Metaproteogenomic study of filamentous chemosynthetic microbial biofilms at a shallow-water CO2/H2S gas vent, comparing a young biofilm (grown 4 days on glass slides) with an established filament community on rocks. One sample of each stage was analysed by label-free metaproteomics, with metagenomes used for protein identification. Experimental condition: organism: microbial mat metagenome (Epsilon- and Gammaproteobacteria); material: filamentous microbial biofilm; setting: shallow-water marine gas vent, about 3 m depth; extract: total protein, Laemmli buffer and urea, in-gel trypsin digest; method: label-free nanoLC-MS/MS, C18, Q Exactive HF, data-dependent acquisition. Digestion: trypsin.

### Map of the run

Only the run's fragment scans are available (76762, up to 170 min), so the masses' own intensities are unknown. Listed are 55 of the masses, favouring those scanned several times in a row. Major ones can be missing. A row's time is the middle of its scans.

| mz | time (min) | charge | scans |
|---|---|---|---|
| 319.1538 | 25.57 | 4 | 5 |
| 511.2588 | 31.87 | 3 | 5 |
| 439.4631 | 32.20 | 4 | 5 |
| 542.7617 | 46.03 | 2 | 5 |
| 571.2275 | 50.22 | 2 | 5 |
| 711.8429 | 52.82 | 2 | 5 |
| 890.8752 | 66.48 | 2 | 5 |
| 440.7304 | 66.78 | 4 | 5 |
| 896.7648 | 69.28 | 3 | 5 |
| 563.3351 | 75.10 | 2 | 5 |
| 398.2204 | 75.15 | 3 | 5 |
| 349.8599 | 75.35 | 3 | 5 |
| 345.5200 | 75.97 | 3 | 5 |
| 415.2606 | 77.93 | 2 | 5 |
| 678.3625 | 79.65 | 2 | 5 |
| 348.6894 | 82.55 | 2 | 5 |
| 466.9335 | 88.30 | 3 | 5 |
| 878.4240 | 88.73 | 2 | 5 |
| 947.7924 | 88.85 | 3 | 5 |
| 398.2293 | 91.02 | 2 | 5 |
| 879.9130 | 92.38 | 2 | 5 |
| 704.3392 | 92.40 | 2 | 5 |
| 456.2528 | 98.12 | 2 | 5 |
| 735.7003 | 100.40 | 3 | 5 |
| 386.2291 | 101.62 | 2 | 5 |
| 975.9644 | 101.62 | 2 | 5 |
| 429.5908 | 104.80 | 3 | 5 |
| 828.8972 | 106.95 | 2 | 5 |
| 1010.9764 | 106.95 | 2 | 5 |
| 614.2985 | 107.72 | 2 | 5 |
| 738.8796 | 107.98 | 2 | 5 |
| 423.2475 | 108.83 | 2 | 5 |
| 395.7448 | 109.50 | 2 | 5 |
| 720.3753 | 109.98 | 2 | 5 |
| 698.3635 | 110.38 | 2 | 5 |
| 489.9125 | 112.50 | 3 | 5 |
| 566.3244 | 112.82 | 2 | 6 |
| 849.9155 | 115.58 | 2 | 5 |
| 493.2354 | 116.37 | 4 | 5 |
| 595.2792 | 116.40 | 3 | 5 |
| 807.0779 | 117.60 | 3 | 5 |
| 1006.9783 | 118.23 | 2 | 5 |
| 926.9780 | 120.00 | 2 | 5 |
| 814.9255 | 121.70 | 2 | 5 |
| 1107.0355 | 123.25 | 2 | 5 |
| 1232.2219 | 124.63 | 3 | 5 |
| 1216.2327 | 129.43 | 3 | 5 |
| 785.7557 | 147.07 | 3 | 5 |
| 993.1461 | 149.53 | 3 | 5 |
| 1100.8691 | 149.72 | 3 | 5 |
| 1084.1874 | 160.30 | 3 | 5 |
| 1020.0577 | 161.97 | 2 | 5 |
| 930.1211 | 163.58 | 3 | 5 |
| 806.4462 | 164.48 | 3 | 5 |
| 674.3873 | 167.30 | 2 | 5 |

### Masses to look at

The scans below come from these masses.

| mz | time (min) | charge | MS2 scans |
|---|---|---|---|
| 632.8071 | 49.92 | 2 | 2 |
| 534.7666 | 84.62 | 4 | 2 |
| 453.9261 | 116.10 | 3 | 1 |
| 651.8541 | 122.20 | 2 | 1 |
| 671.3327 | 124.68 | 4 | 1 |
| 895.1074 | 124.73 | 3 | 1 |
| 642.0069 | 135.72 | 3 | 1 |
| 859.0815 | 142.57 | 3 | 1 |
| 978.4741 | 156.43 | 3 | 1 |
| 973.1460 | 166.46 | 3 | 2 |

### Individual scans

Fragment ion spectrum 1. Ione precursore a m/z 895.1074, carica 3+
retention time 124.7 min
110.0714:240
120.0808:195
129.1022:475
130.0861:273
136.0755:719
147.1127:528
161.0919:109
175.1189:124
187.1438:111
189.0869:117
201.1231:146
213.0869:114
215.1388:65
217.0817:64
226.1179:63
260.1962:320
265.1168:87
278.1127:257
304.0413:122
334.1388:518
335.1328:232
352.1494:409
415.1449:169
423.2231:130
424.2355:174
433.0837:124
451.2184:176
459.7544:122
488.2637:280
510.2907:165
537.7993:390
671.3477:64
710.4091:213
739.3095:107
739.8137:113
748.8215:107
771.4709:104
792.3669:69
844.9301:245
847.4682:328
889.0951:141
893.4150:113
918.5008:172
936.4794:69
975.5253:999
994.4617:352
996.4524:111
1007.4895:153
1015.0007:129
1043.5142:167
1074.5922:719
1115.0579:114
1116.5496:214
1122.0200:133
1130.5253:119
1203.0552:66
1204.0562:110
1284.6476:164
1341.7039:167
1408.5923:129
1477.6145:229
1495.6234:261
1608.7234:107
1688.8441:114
Plausible peptides:
1. STYVFGHTTPDSDSIVGAHSLSYLK as its M+1 isotope (0.99)
Identified fragments:
110.0714:240 (immonium H)
120.0808:195 (immonium F)
129.1022:475 (y1-18)
130.0861:273 (y1-17)
136.0755:719 (immonium Y)
147.1127:528 (y1)
161.0919:109 (a2)
175.1189:124 (n/a)
187.1438:111 (n/a)
189.0869:117 (b2)
201.1231:146 (internal-SI)
213.0869:114 (internal-PD)
215.1388:65 (n/a)
217.0817:64 (n/a)
226.1179:63 (n/a)
260.1962:320 (y2)
265.1168:87 (internal-TY)
278.1127:257 (n/a)
304.0413:122 (n/a)
334.1388:518 (b3-18)
335.1328:232 (n/a)
352.1494:409 (b3)
415.1449:169 (internal-PDSD)
423.2231:130 (a4)
424.2355:174 (y7^2)
433.0837:124 (n/a)
451.2184:176 (b4)
459.7544:122 (y8^2)
488.2637:280 (y9^2)
510.2907:165 (y4)
537.7993:390 (y10^2)
671.3477:64 (n/a)
710.4091:213 (y6)
739.3095:107 (b14-18^2)
739.8137:113 (b14-18^2+i)
748.8215:107 (n/a)
771.4709:104 (n/a)
792.3669:69 (b7)
844.9301:245 (y16^2)
847.4682:328 (y7)
889.0951:141 (p-17^3)
893.4150:113 (b8)
918.5008:172 (y8)
936.4794:69 (n/a)
975.5253:999 (y9)
994.4617:352 (b9)
996.4524:111 (n/a)
1007.4895:153 (n/a)
1015.0007:129 (n/a)
1043.5142:167 (n/a)
1074.5922:719 (y10)
1115.0579:114 (n/a)
1116.5496:214 (y21^2)
1122.0200:133 (n/a)
1130.5253:119 (b22^2)
1203.0552:66 (b23-18^2)
1204.0562:110 (n/a)
1284.6476:164 (n/a)
1341.7039:167 (n/a)
1408.5923:129 (b13)
1477.6145:229 (b14-18)
1495.6234:261 (b14)
1608.7234:107 (b15)
1688.8441:114 (y16)

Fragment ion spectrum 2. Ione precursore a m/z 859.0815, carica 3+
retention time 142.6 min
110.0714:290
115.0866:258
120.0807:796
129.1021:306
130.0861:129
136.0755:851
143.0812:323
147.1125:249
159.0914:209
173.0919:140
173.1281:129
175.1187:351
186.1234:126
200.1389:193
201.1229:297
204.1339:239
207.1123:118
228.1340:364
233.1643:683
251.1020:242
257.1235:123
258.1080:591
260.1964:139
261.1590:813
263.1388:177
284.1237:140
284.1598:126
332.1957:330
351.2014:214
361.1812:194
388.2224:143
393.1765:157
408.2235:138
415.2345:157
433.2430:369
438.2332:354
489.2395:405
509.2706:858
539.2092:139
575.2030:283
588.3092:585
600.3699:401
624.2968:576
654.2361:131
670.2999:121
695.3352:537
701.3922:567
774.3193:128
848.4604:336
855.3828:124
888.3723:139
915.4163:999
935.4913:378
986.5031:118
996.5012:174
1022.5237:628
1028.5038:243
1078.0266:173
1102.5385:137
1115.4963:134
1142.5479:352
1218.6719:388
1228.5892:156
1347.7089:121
Plausible peptides:
1. AADYYYTGWHEPGSILEITFNK (0.80)
2. AANYYYTGWHEPGSILEITFNK as its M+1 isotope (0.10)
Identified fragments, taking the likeliest candidate:
110.0714:290 (immonium H)
115.0866:258 (a2)
120.0807:796 (immonium F)
129.1021:306 (y1-18)
130.0861:129 (y1-17)
136.0755:851 (immonium Y)
143.0812:323 (b2)
147.1125:249 (y1)
159.0914:209 (immonium W)
173.0919:140 (n/a)
173.1281:129 (n/a)
175.1187:351 (n/a)
186.1234:126 (n/a)
200.1389:193 (n/a)
201.1229:297 (n/a)
204.1339:239 (n/a)
207.1123:118 (n/a)
228.1340:364 (n/a)
233.1643:683 (n/a)
251.1020:242 (n/a)
257.1235:123 (n/a)
258.1080:591 (b3)
260.1964:139 (n/a)
261.1590:813 (n/a)
263.1388:177 (n/a)
284.1237:140 (internal-EPG)
284.1598:126 (n/a)
332.1957:330 (n/a)
351.2014:214 (n/a)
361.1812:194 (n/a)
388.2224:143 (n/a)
393.1765:157 (n/a)
408.2235:138 (y3)
415.2345:157 (n/a)
433.2430:369 (n/a)
438.2332:354 (n/a)
489.2395:405 (n/a)
509.2706:858 (y4)
539.2092:139 (n/a)
575.2030:283 (n/a)
588.3092:585 (n/a)
600.3699:401 (n/a)
624.2968:576 (n/a)
654.2361:131 (n/a)
670.2999:121 (n/a)
695.3352:537 (n/a)
701.3922:567 (n/a)
774.3193:128 (n/a)
848.4604:336 (n/a)
855.3828:124 (n/a)
888.3723:139 (n/a)
915.4163:999 (n/a)
935.4913:378 (n/a)
986.5031:118 (n/a)
996.5012:174 (y17^2)
1022.5237:628 (n/a)
1028.5038:243 (n/a)
1078.0266:173 (y18^2)
1102.5385:137 (n/a)
1115.4963:134 (n/a)
1142.5479:352 (n/a)
1218.6719:388 (y11)
1228.5892:156 (n/a)
1347.7089:121 (y12)

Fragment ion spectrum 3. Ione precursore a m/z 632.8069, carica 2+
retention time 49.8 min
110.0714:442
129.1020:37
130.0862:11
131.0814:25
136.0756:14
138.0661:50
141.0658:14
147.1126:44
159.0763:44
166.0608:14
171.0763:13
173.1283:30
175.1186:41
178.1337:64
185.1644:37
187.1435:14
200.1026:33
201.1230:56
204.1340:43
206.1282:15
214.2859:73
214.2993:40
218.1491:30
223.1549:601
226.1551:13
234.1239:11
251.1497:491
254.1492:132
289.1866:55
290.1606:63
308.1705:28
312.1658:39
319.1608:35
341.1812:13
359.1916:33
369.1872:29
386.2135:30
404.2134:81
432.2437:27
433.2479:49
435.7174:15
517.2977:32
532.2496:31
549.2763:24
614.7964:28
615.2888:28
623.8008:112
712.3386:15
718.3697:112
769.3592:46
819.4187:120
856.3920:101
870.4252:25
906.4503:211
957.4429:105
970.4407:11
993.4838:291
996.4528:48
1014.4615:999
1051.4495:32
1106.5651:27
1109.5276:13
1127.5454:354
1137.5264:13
Plausible peptides:
1. HLGTSGYYGPGR (0.99)
Identified fragments:
110.0714:442 (immonium H)
129.1020:37 (n/a)
130.0862:11 (n/a)
131.0814:25 (internal-GT-28)
136.0756:14 (immonium Y)
138.0661:50 (n/a)
141.0658:14 (internal-GT-18)
147.1126:44 (n/a)
159.0763:44 (internal-GT)
166.0608:14 (n/a)
171.0763:13 (n/a)
173.1283:30 (n/a)
175.1186:41 (y1)
178.1337:64 (n/a)
185.1644:37 (n/a)
187.1435:14 (n/a)
200.1026:33 (n/a)
201.1230:56 (n/a)
204.1340:43 (n/a)
206.1282:15 (n/a)
214.2859:73 (n/a)
214.2993:40 (n/a)
218.1491:30 (n/a)
223.1549:601 (a2)
226.1551:13 (n/a)
234.1239:11 (n/a)
251.1497:491 (b2)
254.1492:132 (n/a)
289.1866:55 (n/a)
290.1606:63 (b3-18)
308.1705:28 (b3)
312.1658:39 (y3-17)
319.1608:35 (n/a)
341.1812:13 (n/a)
359.1916:33 (internal-LGTS)
369.1872:29 (y4-17)
386.2135:30 (y4)
404.2134:81 (n/a)
432.2437:27 (n/a)
433.2479:49 (n/a)
435.7174:15 (n/a)
517.2977:32 (n/a)
532.2496:31 (y5-17)
549.2763:24 (y5)
614.7964:28 (n/a)
615.2888:28 (n/a)
623.8008:112 (p-18^2)
712.3386:15 (y6)
718.3697:112 (n/a)
769.3592:46 (y7)
819.4187:120 (n/a)
856.3920:101 (y8)
870.4252:25 (n/a)
906.4503:211 (n/a)
957.4429:105 (y9)
970.4407:11 (n/a)
993.4838:291 (n/a)
996.4528:48 (y10-18)
1014.4615:999 (y10)
1051.4495:32 (n/a)
1106.5651:27 (n/a)
1109.5276:13 (y11-18)
1127.5454:354 (y11)
1137.5264:13 (n/a)

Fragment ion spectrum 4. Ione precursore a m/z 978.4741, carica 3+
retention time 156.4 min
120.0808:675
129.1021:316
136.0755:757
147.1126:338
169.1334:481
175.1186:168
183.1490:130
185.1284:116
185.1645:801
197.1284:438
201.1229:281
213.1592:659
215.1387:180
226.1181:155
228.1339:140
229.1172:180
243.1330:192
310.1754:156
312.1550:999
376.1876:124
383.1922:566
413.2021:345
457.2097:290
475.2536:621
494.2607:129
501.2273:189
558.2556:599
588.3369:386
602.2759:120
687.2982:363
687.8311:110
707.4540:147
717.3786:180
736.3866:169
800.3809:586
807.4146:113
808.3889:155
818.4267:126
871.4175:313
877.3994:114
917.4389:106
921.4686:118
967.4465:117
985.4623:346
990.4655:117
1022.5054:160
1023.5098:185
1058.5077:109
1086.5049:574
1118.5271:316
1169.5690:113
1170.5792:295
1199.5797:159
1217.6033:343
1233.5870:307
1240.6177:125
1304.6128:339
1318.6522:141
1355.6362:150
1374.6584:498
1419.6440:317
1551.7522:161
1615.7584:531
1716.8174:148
Plausible peptides:
1. IVFDIETDGQVTPVDAFTNALETM(ox)YK (0.99)
Identified fragments:
120.0808:675 (immonium F)
129.1021:316 (y1-18)
136.0755:757 (immonium Y)
147.1126:338 (y1)
169.1334:481 (internal-PV-28)
175.1186:168 (n/a)
183.1490:130 (n/a)
185.1284:116 (internal-AL)
185.1645:801 (a2)
197.1284:438 (internal-PV)
201.1229:281 (internal-VT)
213.1592:659 (b2)
215.1387:180 (internal-IE-28)
226.1181:155 (n/a)
228.1339:140 (internal-QV)
229.1172:180 (internal-DI)
243.1330:192 (internal-IE)
310.1754:156 (y2)
312.1550:999 (internal-PVD)
376.1876:124 (internal-FDI)
383.1922:566 (internal-PVDA)
413.2021:345 (internal-TPVD)
457.2097:290 (y3)
475.2536:621 (b4)
494.2607:129 (y4-64)
501.2273:189 (n/a)
558.2556:599 (y4)
588.3369:386 (b5)
602.2759:120 (n/a)
687.2982:363 (y5)
687.8311:110 (n/a)
707.4540:147 (n/a)
717.3786:180 (b6)
736.3866:169 (y6-64)
800.3809:586 (y6)
807.4146:113 (n/a)
808.3889:155 (y14^2)
818.4267:126 (b7)
871.4175:313 (y7)
877.3994:114 (n/a)
917.4389:106 (n/a)
921.4686:118 (y8-64)
967.4465:117 (y8-18)
985.4623:346 (y8)
990.4655:117 (b9)
1022.5054:160 (y9-64)
1023.5098:185 (y9-64+i)
1058.5077:109 (y19^2)
1086.5049:574 (y9)
1118.5271:316 (b10)
1169.5690:113 (n/a)
1170.5792:295 (n/a)
1199.5797:159 (b11-18)
1217.6033:343 (b11)
1233.5870:307 (y10)
1240.6177:125 (y11-64)
1304.6128:339 (y11)
1318.6522:141 (b12)
1355.6362:150 (y12-64)
1374.6584:498 (n/a)
1419.6440:317 (y12)
1551.7522:161 (n/a)
1615.7584:531 (y14)
1716.8174:148 (y15)

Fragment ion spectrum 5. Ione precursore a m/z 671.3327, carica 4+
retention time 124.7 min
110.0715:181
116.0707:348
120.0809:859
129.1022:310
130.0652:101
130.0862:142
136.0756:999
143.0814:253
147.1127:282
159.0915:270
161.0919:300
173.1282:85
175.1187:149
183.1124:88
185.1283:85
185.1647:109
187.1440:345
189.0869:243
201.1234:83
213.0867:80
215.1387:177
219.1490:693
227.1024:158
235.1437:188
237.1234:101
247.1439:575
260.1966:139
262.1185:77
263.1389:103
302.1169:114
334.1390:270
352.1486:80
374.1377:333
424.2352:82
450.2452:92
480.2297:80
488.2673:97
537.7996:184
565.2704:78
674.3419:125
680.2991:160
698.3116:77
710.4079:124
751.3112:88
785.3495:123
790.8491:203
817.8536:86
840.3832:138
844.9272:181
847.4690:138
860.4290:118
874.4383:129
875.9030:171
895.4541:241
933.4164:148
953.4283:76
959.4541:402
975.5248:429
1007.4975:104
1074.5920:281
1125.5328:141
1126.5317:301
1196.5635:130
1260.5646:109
Plausible peptides:
1. STYVFGHTTPDSDSIVGAHSLSYLK (0.90)
Identified fragments:
110.0715:181 (immonium H)
116.0707:348 (n/a)
120.0809:859 (immonium F)
129.1022:310 (y1-18)
130.0652:101 (n/a)
130.0862:142 (y1-17)
136.0756:999 (immonium Y)
143.0814:253 (n/a)
147.1127:282 (y1)
159.0915:270 (n/a)
161.0919:300 (a2)
173.1282:85 (n/a)
175.1187:149 (n/a)
183.1124:88 (n/a)
185.1283:85 (n/a)
185.1647:109 (n/a)
187.1440:345 (n/a)
189.0869:243 (b2)
201.1234:83 (n/a)
213.0867:80 (n/a)
215.1387:177 (n/a)
219.1490:693 (n/a)
227.1024:158 (n/a)
235.1437:188 (n/a)
237.1234:101 (n/a)
247.1439:575 (n/a)
260.1966:139 (y2)
262.1185:77 (n/a)
263.1389:103 (n/a)
302.1169:114 (n/a)
334.1390:270 (b3-18)
352.1486:80 (b3)
374.1377:333 (n/a)
424.2352:82 (y7^2)
450.2452:92 (n/a)
480.2297:80 (n/a)
488.2673:97 (y9^2)
537.7996:184 (y10^2)
565.2704:78 (n/a)
674.3419:125 (n/a)
680.2991:160 (n/a)
698.3116:77 (n/a)
710.4079:124 (y6)
751.3112:88 (n/a)
785.3495:123 (n/a)
790.8491:203 (n/a)
817.8536:86 (n/a)
840.3832:138 (n/a)
844.9272:181 (y16^2)
847.4690:138 (y7)
860.4290:118 (n/a)
874.4383:129 (n/a)
875.9030:171 (n/a)
895.4541:241 (y17^2)
933.4164:148 (n/a)
953.4283:76 (n/a)
959.4541:402 (n/a)
975.5248:429 (y9)
1007.4975:104 (n/a)
1074.5920:281 (y10)
1125.5328:141 (n/a)
1126.5317:301 (n/a)
1196.5635:130 (n/a)
1260.5646:109 (n/a)

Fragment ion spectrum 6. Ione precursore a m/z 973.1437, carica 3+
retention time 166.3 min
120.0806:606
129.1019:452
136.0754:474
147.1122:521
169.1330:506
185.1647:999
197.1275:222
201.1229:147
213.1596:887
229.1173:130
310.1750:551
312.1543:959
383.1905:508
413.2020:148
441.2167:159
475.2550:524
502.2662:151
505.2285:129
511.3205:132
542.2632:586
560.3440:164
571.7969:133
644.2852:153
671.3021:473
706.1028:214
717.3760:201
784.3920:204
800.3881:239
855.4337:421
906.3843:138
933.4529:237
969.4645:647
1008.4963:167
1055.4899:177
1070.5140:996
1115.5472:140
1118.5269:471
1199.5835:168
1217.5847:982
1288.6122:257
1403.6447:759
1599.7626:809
Against scan 4, the neutral mass is about 15.99 Da lighter. The peaks in common include scan 4's b2, b4, b6, b10, b11, y1 and y2. Shifted by that mass: that scan's y3 to 441.2167, y4 to 542.2632, y5 to 671.3021, y6 to 784.3920, y7 to 855.4337.
Plausible peptides:
1. IVFDIETDGQVTPVDAFTNALETMYK (0.99)
Identified fragments:
120.0806:606 (immonium F)
129.1019:452 (y1-18)
136.0754:474 (immonium Y)
147.1122:521 (y1)
169.1330:506 (internal-PV-28)
185.1647:999 (a2)
197.1275:222 (internal-PV)
201.1229:147 (internal-VT)
213.1596:887 (b2)
229.1173:130 (internal-DI)
310.1750:551 (y2)
312.1543:959 (internal-PVD)
383.1905:508 (internal-PVDA)
413.2020:148 (internal-TPVD)
441.2167:159 (y3)
475.2550:524 (b4)
502.2662:151 (n/a)
505.2285:129 (internal-FDIE)
511.3205:132 (n/a)
542.2632:586 (y4)
560.3440:164 (n/a)
571.7969:133 (n/a)
644.2852:153 (n/a)
671.3021:473 (y5)
706.1028:214 (n/a)
717.3760:201 (b6)
784.3920:204 (y6)
800.3881:239 (y14^2)
855.4337:421 (y7)
906.3843:138 (n/a)
933.4529:237 (b8)
969.4645:647 (y8)
1008.4963:167 (n/a)
1055.4899:177 (n/a)
1070.5140:996 (y9)
1115.5472:140 (n/a)
1118.5269:471 (b10)
1199.5835:168 (b11-18)
1217.5847:982 (b11)
1288.6122:257 (y11)
1403.6447:759 (y12)
1599.7626:809 (y14)

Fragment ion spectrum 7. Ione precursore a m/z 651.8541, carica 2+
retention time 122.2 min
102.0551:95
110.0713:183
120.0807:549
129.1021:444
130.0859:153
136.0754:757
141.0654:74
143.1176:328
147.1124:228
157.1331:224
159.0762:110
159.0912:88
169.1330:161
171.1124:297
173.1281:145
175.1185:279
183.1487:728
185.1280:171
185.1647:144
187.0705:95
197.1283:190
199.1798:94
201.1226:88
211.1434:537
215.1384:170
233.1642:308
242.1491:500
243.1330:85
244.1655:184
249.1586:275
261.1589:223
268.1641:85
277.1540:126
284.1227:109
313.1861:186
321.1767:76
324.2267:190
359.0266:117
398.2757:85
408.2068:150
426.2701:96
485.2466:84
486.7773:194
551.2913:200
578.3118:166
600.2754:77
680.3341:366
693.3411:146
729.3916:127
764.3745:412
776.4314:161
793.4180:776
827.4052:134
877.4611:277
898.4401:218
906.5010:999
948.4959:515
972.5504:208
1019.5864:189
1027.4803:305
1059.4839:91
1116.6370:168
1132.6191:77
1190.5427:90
Plausible peptides:
1. GEPIILEYNVR (0.95)
Identified fragments:
102.0551:95 (immonium E)
110.0713:183 (n/a)
120.0807:549 (n/a)
129.1021:444 (n/a)
130.0859:153 (n/a)
136.0754:757 (immonium Y)
141.0654:74 (n/a)
143.1176:328 (n/a)
147.1124:228 (n/a)
157.1331:224 (n/a)
159.0762:110 (a2)
159.0912:88 (n/a)
169.1330:161 (n/a)
171.1124:297 (n/a)
173.1281:145 (n/a)
175.1185:279 (y1)
183.1487:728 (n/a)
185.1280:171 (n/a)
185.1647:144 (n/a)
187.0705:95 (b2)
197.1283:190 (n/a)
199.1798:94 (n/a)
201.1226:88 (n/a)
211.1434:537 (n/a)
215.1384:170 (n/a)
233.1642:308 (n/a)
242.1491:500 (n/a)
243.1330:85 (n/a)
244.1655:184 (n/a)
249.1586:275 (n/a)
261.1589:223 (n/a)
268.1641:85 (n/a)
277.1540:126 (n/a)
284.1227:109 (b3)
313.1861:186 (n/a)
321.1767:76 (n/a)
324.2267:190 (internal-PII)
359.0266:117 (n/a)
398.2757:85 (n/a)
408.2068:150 (n/a)
426.2701:96 (n/a)
485.2466:84 (n/a)
486.7773:194 (n/a)
551.2913:200 (y4)
578.3118:166 (n/a)
600.2754:77 (n/a)
680.3341:366 (y5)
693.3411:146 (n/a)
729.3916:127 (n/a)
764.3745:412 (n/a)
776.4314:161 (n/a)
793.4180:776 (y6)
827.4052:134 (n/a)
877.4611:277 (n/a)
898.4401:218 (n/a)
906.5010:999 (y7)
948.4959:515 (n/a)
972.5504:208 (n/a)
1019.5864:189 (y8)
1027.4803:305 (n/a)
1059.4839:91 (n/a)
1116.6370:168 (y9)
1132.6191:77 (n/a)
1190.5427:90 (n/a)

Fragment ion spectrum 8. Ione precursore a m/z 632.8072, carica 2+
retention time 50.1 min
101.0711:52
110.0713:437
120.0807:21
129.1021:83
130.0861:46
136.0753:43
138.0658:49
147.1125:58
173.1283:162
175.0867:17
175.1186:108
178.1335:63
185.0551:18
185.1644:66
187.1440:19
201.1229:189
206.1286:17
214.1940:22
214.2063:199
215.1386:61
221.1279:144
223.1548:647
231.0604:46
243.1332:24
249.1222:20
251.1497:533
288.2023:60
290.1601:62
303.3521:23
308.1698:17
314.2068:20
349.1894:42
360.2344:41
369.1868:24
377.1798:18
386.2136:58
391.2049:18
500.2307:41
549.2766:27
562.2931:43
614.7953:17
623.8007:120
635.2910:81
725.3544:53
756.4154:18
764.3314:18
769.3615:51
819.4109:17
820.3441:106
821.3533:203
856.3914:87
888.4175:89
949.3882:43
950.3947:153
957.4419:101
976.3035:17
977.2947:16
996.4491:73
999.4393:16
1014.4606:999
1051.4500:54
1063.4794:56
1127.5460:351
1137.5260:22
Same precursor as scan 3 and at about the same time. Shared peaks include scan 3's y1, y4, y5, y7, y8, y9, y10 and y11.
Plausible peptides:
1. HLGTSGYYGPGR (0.99)
Identified fragments:
101.0711:52 (n/a)
110.0713:437 (immonium H)
120.0807:21 (n/a)
129.1021:83 (n/a)
130.0861:46 (n/a)
136.0753:43 (immonium Y)
138.0658:49 (n/a)
147.1125:58 (n/a)
173.1283:162 (n/a)
175.0867:17 (n/a)
175.1186:108 (y1)
178.1335:63 (n/a)
185.0551:18 (n/a)
185.1644:66 (n/a)
187.1440:19 (n/a)
201.1229:189 (n/a)
206.1286:17 (n/a)
214.1940:22 (n/a)
214.2063:199 (n/a)
215.1386:61 (n/a)
221.1279:144 (n/a)
223.1548:647 (a2)
231.0604:46 (n/a)
243.1332:24 (n/a)
249.1222:20 (n/a)
251.1497:533 (b2)
288.2023:60 (n/a)
290.1601:62 (b3-18)
303.3521:23 (n/a)
308.1698:17 (b3)
314.2068:20 (n/a)
349.1894:42 (n/a)
360.2344:41 (n/a)
369.1868:24 (y4-17)
377.1798:18 (n/a)
386.2136:58 (y4)
391.2049:18 (b4-18)
500.2307:41 (n/a)
549.2766:27 (y5)
562.2931:43 (n/a)
614.7953:17 (n/a)
623.8007:120 (p-18^2)
635.2910:81 (n/a)
725.3544:53 (n/a)
756.4154:18 (n/a)
764.3314:18 (n/a)
769.3615:51 (y7)
819.4109:17 (n/a)
820.3441:106 (n/a)
821.3533:203 (n/a)
856.3914:87 (y8)
888.4175:89 (n/a)
949.3882:43 (n/a)
950.3947:153 (n/a)
957.4419:101 (y9)
976.3035:17 (n/a)
977.2947:16 (n/a)
996.4491:73 (y10-18)
999.4393:16 (n/a)
1014.4606:999 (y10)
1051.4500:54 (n/a)
1063.4794:56 (n/a)
1127.5460:351 (y11)
1137.5260:22 (n/a)

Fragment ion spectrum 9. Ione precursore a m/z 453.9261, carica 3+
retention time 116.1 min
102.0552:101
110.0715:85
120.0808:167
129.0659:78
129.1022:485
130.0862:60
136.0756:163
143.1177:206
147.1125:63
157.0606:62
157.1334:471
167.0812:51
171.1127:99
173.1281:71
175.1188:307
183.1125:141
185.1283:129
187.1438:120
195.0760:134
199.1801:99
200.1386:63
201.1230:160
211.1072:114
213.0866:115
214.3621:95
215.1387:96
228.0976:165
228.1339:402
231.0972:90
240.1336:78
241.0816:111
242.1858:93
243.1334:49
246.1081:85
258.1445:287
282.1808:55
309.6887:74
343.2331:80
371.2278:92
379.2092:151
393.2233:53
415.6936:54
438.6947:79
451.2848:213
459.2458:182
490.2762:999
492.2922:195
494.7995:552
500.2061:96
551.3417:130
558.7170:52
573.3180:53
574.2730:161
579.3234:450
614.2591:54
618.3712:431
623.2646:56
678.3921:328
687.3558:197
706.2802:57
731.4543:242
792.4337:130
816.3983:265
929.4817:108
Plausible peptides:
1. EELSGLIKPAFR (0.99)
Identified fragments:
102.0552:101 (a1)
110.0715:85 (n/a)
120.0808:167 (immonium F)
129.0659:78 (n/a)
129.1022:485 (n/a)
130.0862:60 (n/a)
136.0756:163 (n/a)
143.1177:206 (n/a)
147.1125:63 (n/a)
157.0606:62 (n/a)
157.1334:471 (n/a)
167.0812:51 (n/a)
171.1127:99 (n/a)
173.1281:71 (n/a)
175.1188:307 (y1)
183.1125:141 (n/a)
185.1283:129 (n/a)
187.1438:120 (n/a)
195.0760:134 (n/a)
199.1801:99 (n/a)
200.1386:63 (n/a)
201.1230:160 (n/a)
211.1072:114 (n/a)
213.0866:115 (n/a)
214.3621:95 (n/a)
215.1387:96 (n/a)
228.0976:165 (n/a)
228.1339:402 (n/a)
231.0972:90 (a2)
240.1336:78 (internal-LSG-18)
241.0816:111 (b2-18)
242.1858:93 (n/a)
243.1334:49 (n/a)
246.1081:85 (n/a)
258.1445:287 (internal-LSG)
282.1808:55 (n/a)
309.6887:74 (y5^2)
343.2331:80 (n/a)
371.2278:92 (internal-LSGL)
379.2092:151 (n/a)
393.2233:53 (y3)
415.6936:54 (n/a)
438.6947:79 (n/a)
451.2848:213 (y8^2)
459.2458:182 (n/a)
490.2762:999 (y4)
492.2922:195 (n/a)
494.7995:552 (y9^2)
500.2061:96 (n/a)
551.3417:130 (y10^2)
558.7170:52 (n/a)
573.3180:53 (n/a)
574.2730:161 (n/a)
579.3234:450 (n/a)
614.2591:54 (n/a)
618.3712:431 (y5)
623.2646:56 (n/a)
678.3921:328 (n/a)
687.3558:197 (n/a)
706.2802:57 (n/a)
731.4543:242 (y6)
792.4337:130 (n/a)
816.3983:265 (n/a)
929.4817:108 (n/a)

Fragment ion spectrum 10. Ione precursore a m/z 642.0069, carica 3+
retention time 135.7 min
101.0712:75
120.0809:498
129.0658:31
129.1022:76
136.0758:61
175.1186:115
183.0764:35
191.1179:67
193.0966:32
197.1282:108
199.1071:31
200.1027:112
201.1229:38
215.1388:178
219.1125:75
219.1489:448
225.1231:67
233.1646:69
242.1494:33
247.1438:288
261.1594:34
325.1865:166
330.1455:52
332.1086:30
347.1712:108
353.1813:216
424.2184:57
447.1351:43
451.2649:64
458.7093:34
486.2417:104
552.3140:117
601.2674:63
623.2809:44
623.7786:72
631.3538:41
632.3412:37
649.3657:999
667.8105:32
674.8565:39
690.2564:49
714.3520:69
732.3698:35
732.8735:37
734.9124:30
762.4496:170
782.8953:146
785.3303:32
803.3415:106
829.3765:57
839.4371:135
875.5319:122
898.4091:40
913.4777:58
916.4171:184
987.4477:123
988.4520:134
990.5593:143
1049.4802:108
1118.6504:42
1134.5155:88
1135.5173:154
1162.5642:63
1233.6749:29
Plausible peptides:
1. VFITDDDKELLPSYLR (0.99)
Identified fragments:
101.0712:75 (n/a)
120.0809:498 (immonium F)
129.0658:31 (n/a)
129.1022:76 (n/a)
136.0758:61 (immonium Y)
175.1186:115 (y1)
183.0764:35 (n/a)
191.1179:67 (n/a)
193.0966:32 (n/a)
197.1282:108 (n/a)
199.1071:31 (n/a)
200.1027:112 (n/a)
201.1229:38 (n/a)
215.1388:178 (n/a)
219.1125:75 (n/a)
219.1489:448 (a2)
225.1231:67 (n/a)
233.1646:69 (n/a)
242.1494:33 (n/a)
247.1438:288 (b2)
261.1594:34 (n/a)
325.1865:166 (n/a)
330.1455:52 (n/a)
332.1086:30 (internal-TDD)
347.1712:108 (n/a)
353.1813:216 (n/a)
424.2184:57 (n/a)
447.1351:43 (internal-TDDD)
451.2649:64 (y3)
458.7093:34 (n/a)
486.2417:104 (n/a)
552.3140:117 (n/a)
601.2674:63 (n/a)
623.2809:44 (n/a)
623.7786:72 (n/a)
631.3538:41 (n/a)
632.3412:37 (n/a)
649.3657:999 (n/a)
667.8105:32 (n/a)
674.8565:39 (y11^2)
690.2564:49 (n/a)
714.3520:69 (n/a)
732.3698:35 (y12^2)
732.8735:37 (y12^2+i)
734.9124:30 (n/a)
762.4496:170 (n/a)
782.8953:146 (y13^2)
785.3303:32 (n/a)
803.3415:106 (n/a)
829.3765:57 (n/a)
839.4371:135 (y14^2)
875.5319:122 (n/a)
898.4091:40 (n/a)
913.4777:58 (n/a)
916.4171:184 (n/a)
987.4477:123 (n/a)
988.4520:134 (n/a)
990.5593:143 (y8)
1049.4802:108 (n/a)
1118.6504:42 (y9)
1134.5155:88 (n/a)
1135.5173:154 (n/a)
1162.5642:63 (n/a)
1233.6749:29 (y10)

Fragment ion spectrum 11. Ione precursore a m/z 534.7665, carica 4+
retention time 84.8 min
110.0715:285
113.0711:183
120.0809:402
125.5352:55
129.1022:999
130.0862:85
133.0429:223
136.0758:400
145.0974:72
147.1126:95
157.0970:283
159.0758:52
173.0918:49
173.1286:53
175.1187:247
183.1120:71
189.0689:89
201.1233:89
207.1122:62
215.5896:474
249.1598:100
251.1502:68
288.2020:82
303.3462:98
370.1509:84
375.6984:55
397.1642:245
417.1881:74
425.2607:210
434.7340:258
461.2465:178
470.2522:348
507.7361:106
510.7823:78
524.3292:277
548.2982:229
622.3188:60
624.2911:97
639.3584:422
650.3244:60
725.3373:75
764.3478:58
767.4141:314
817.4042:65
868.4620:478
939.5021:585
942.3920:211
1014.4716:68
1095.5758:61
Plausible peptides:
1. VC(cam)HLNTC(cam)GVGVATQDVHLR (0.99)
Identified fragments:
110.0715:285 (immonium H)
113.0711:183 (n/a)
120.0809:402 (n/a)
125.5352:55 (n/a)
129.1022:999 (internal-GV-28)
130.0862:85 (n/a)
133.0429:223 (immonium C(cam))
136.0758:400 (n/a)
145.0974:72 (internal-AT-28)
147.1126:95 (n/a)
157.0970:283 (internal-GV)
159.0758:52 (n/a)
173.0918:49 (internal-AT)
173.1286:53 (n/a)
175.1187:247 (y1)
183.1120:71 (n/a)
189.0689:89 (n/a)
201.1233:89 (n/a)
207.1122:62 (n/a)
215.5896:474 (n/a)
249.1598:100 (n/a)
251.1502:68 (internal-HL)
288.2020:82 (y2)
303.3462:98 (n/a)
370.1509:84 (n/a)
375.6984:55 (y6-17^2)
397.1642:245 (b3)
417.1881:74 (n/a)
425.2607:210 (y3)
434.7340:258 (y7^2)
461.2465:178 (y8-18^2)
470.2522:348 (y8^2)
507.7361:106 (n/a)
510.7823:78 (y9-18^2)
524.3292:277 (y4)
548.2982:229 (y10^2)
622.3188:60 (n/a)
624.2911:97 (b5)
639.3584:422 (y5)
650.3244:60 (n/a)
725.3373:75 (b6)
764.3478:58 (n/a)
767.4141:314 (y6)
817.4042:65 (n/a)
868.4620:478 (y7)
939.5021:585 (y8)
942.3920:211 (b8)
1014.4716:68 (n/a)
1095.5758:61 (n/a)

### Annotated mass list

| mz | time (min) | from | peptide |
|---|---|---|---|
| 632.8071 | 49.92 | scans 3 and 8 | HLGTSGYYGPGR |
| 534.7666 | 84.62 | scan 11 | VC(cam)HLNTC(cam)GVGVATQDVHLR |
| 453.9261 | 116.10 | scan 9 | EELSGLIKPAFR |
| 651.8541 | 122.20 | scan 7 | GEPIILEYNVR |
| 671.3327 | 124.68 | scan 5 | STYVFGHTTPDSDSIVGAHSLSYLK |
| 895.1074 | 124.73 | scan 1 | STYVFGHTTPDSDSIVGAHSLSYLK as its M+1 isotope |
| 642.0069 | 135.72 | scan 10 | VFITDDDKELLPSYLR |
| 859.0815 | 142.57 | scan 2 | AADYYYTGWHEPGSILEITFNK (uncertain) |
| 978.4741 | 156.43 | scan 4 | IVFDIETDGQVTPVDAFTNALETM(ox)YK |
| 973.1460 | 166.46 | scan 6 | IVFDIETDGQVTPVDAFTNALETMYK |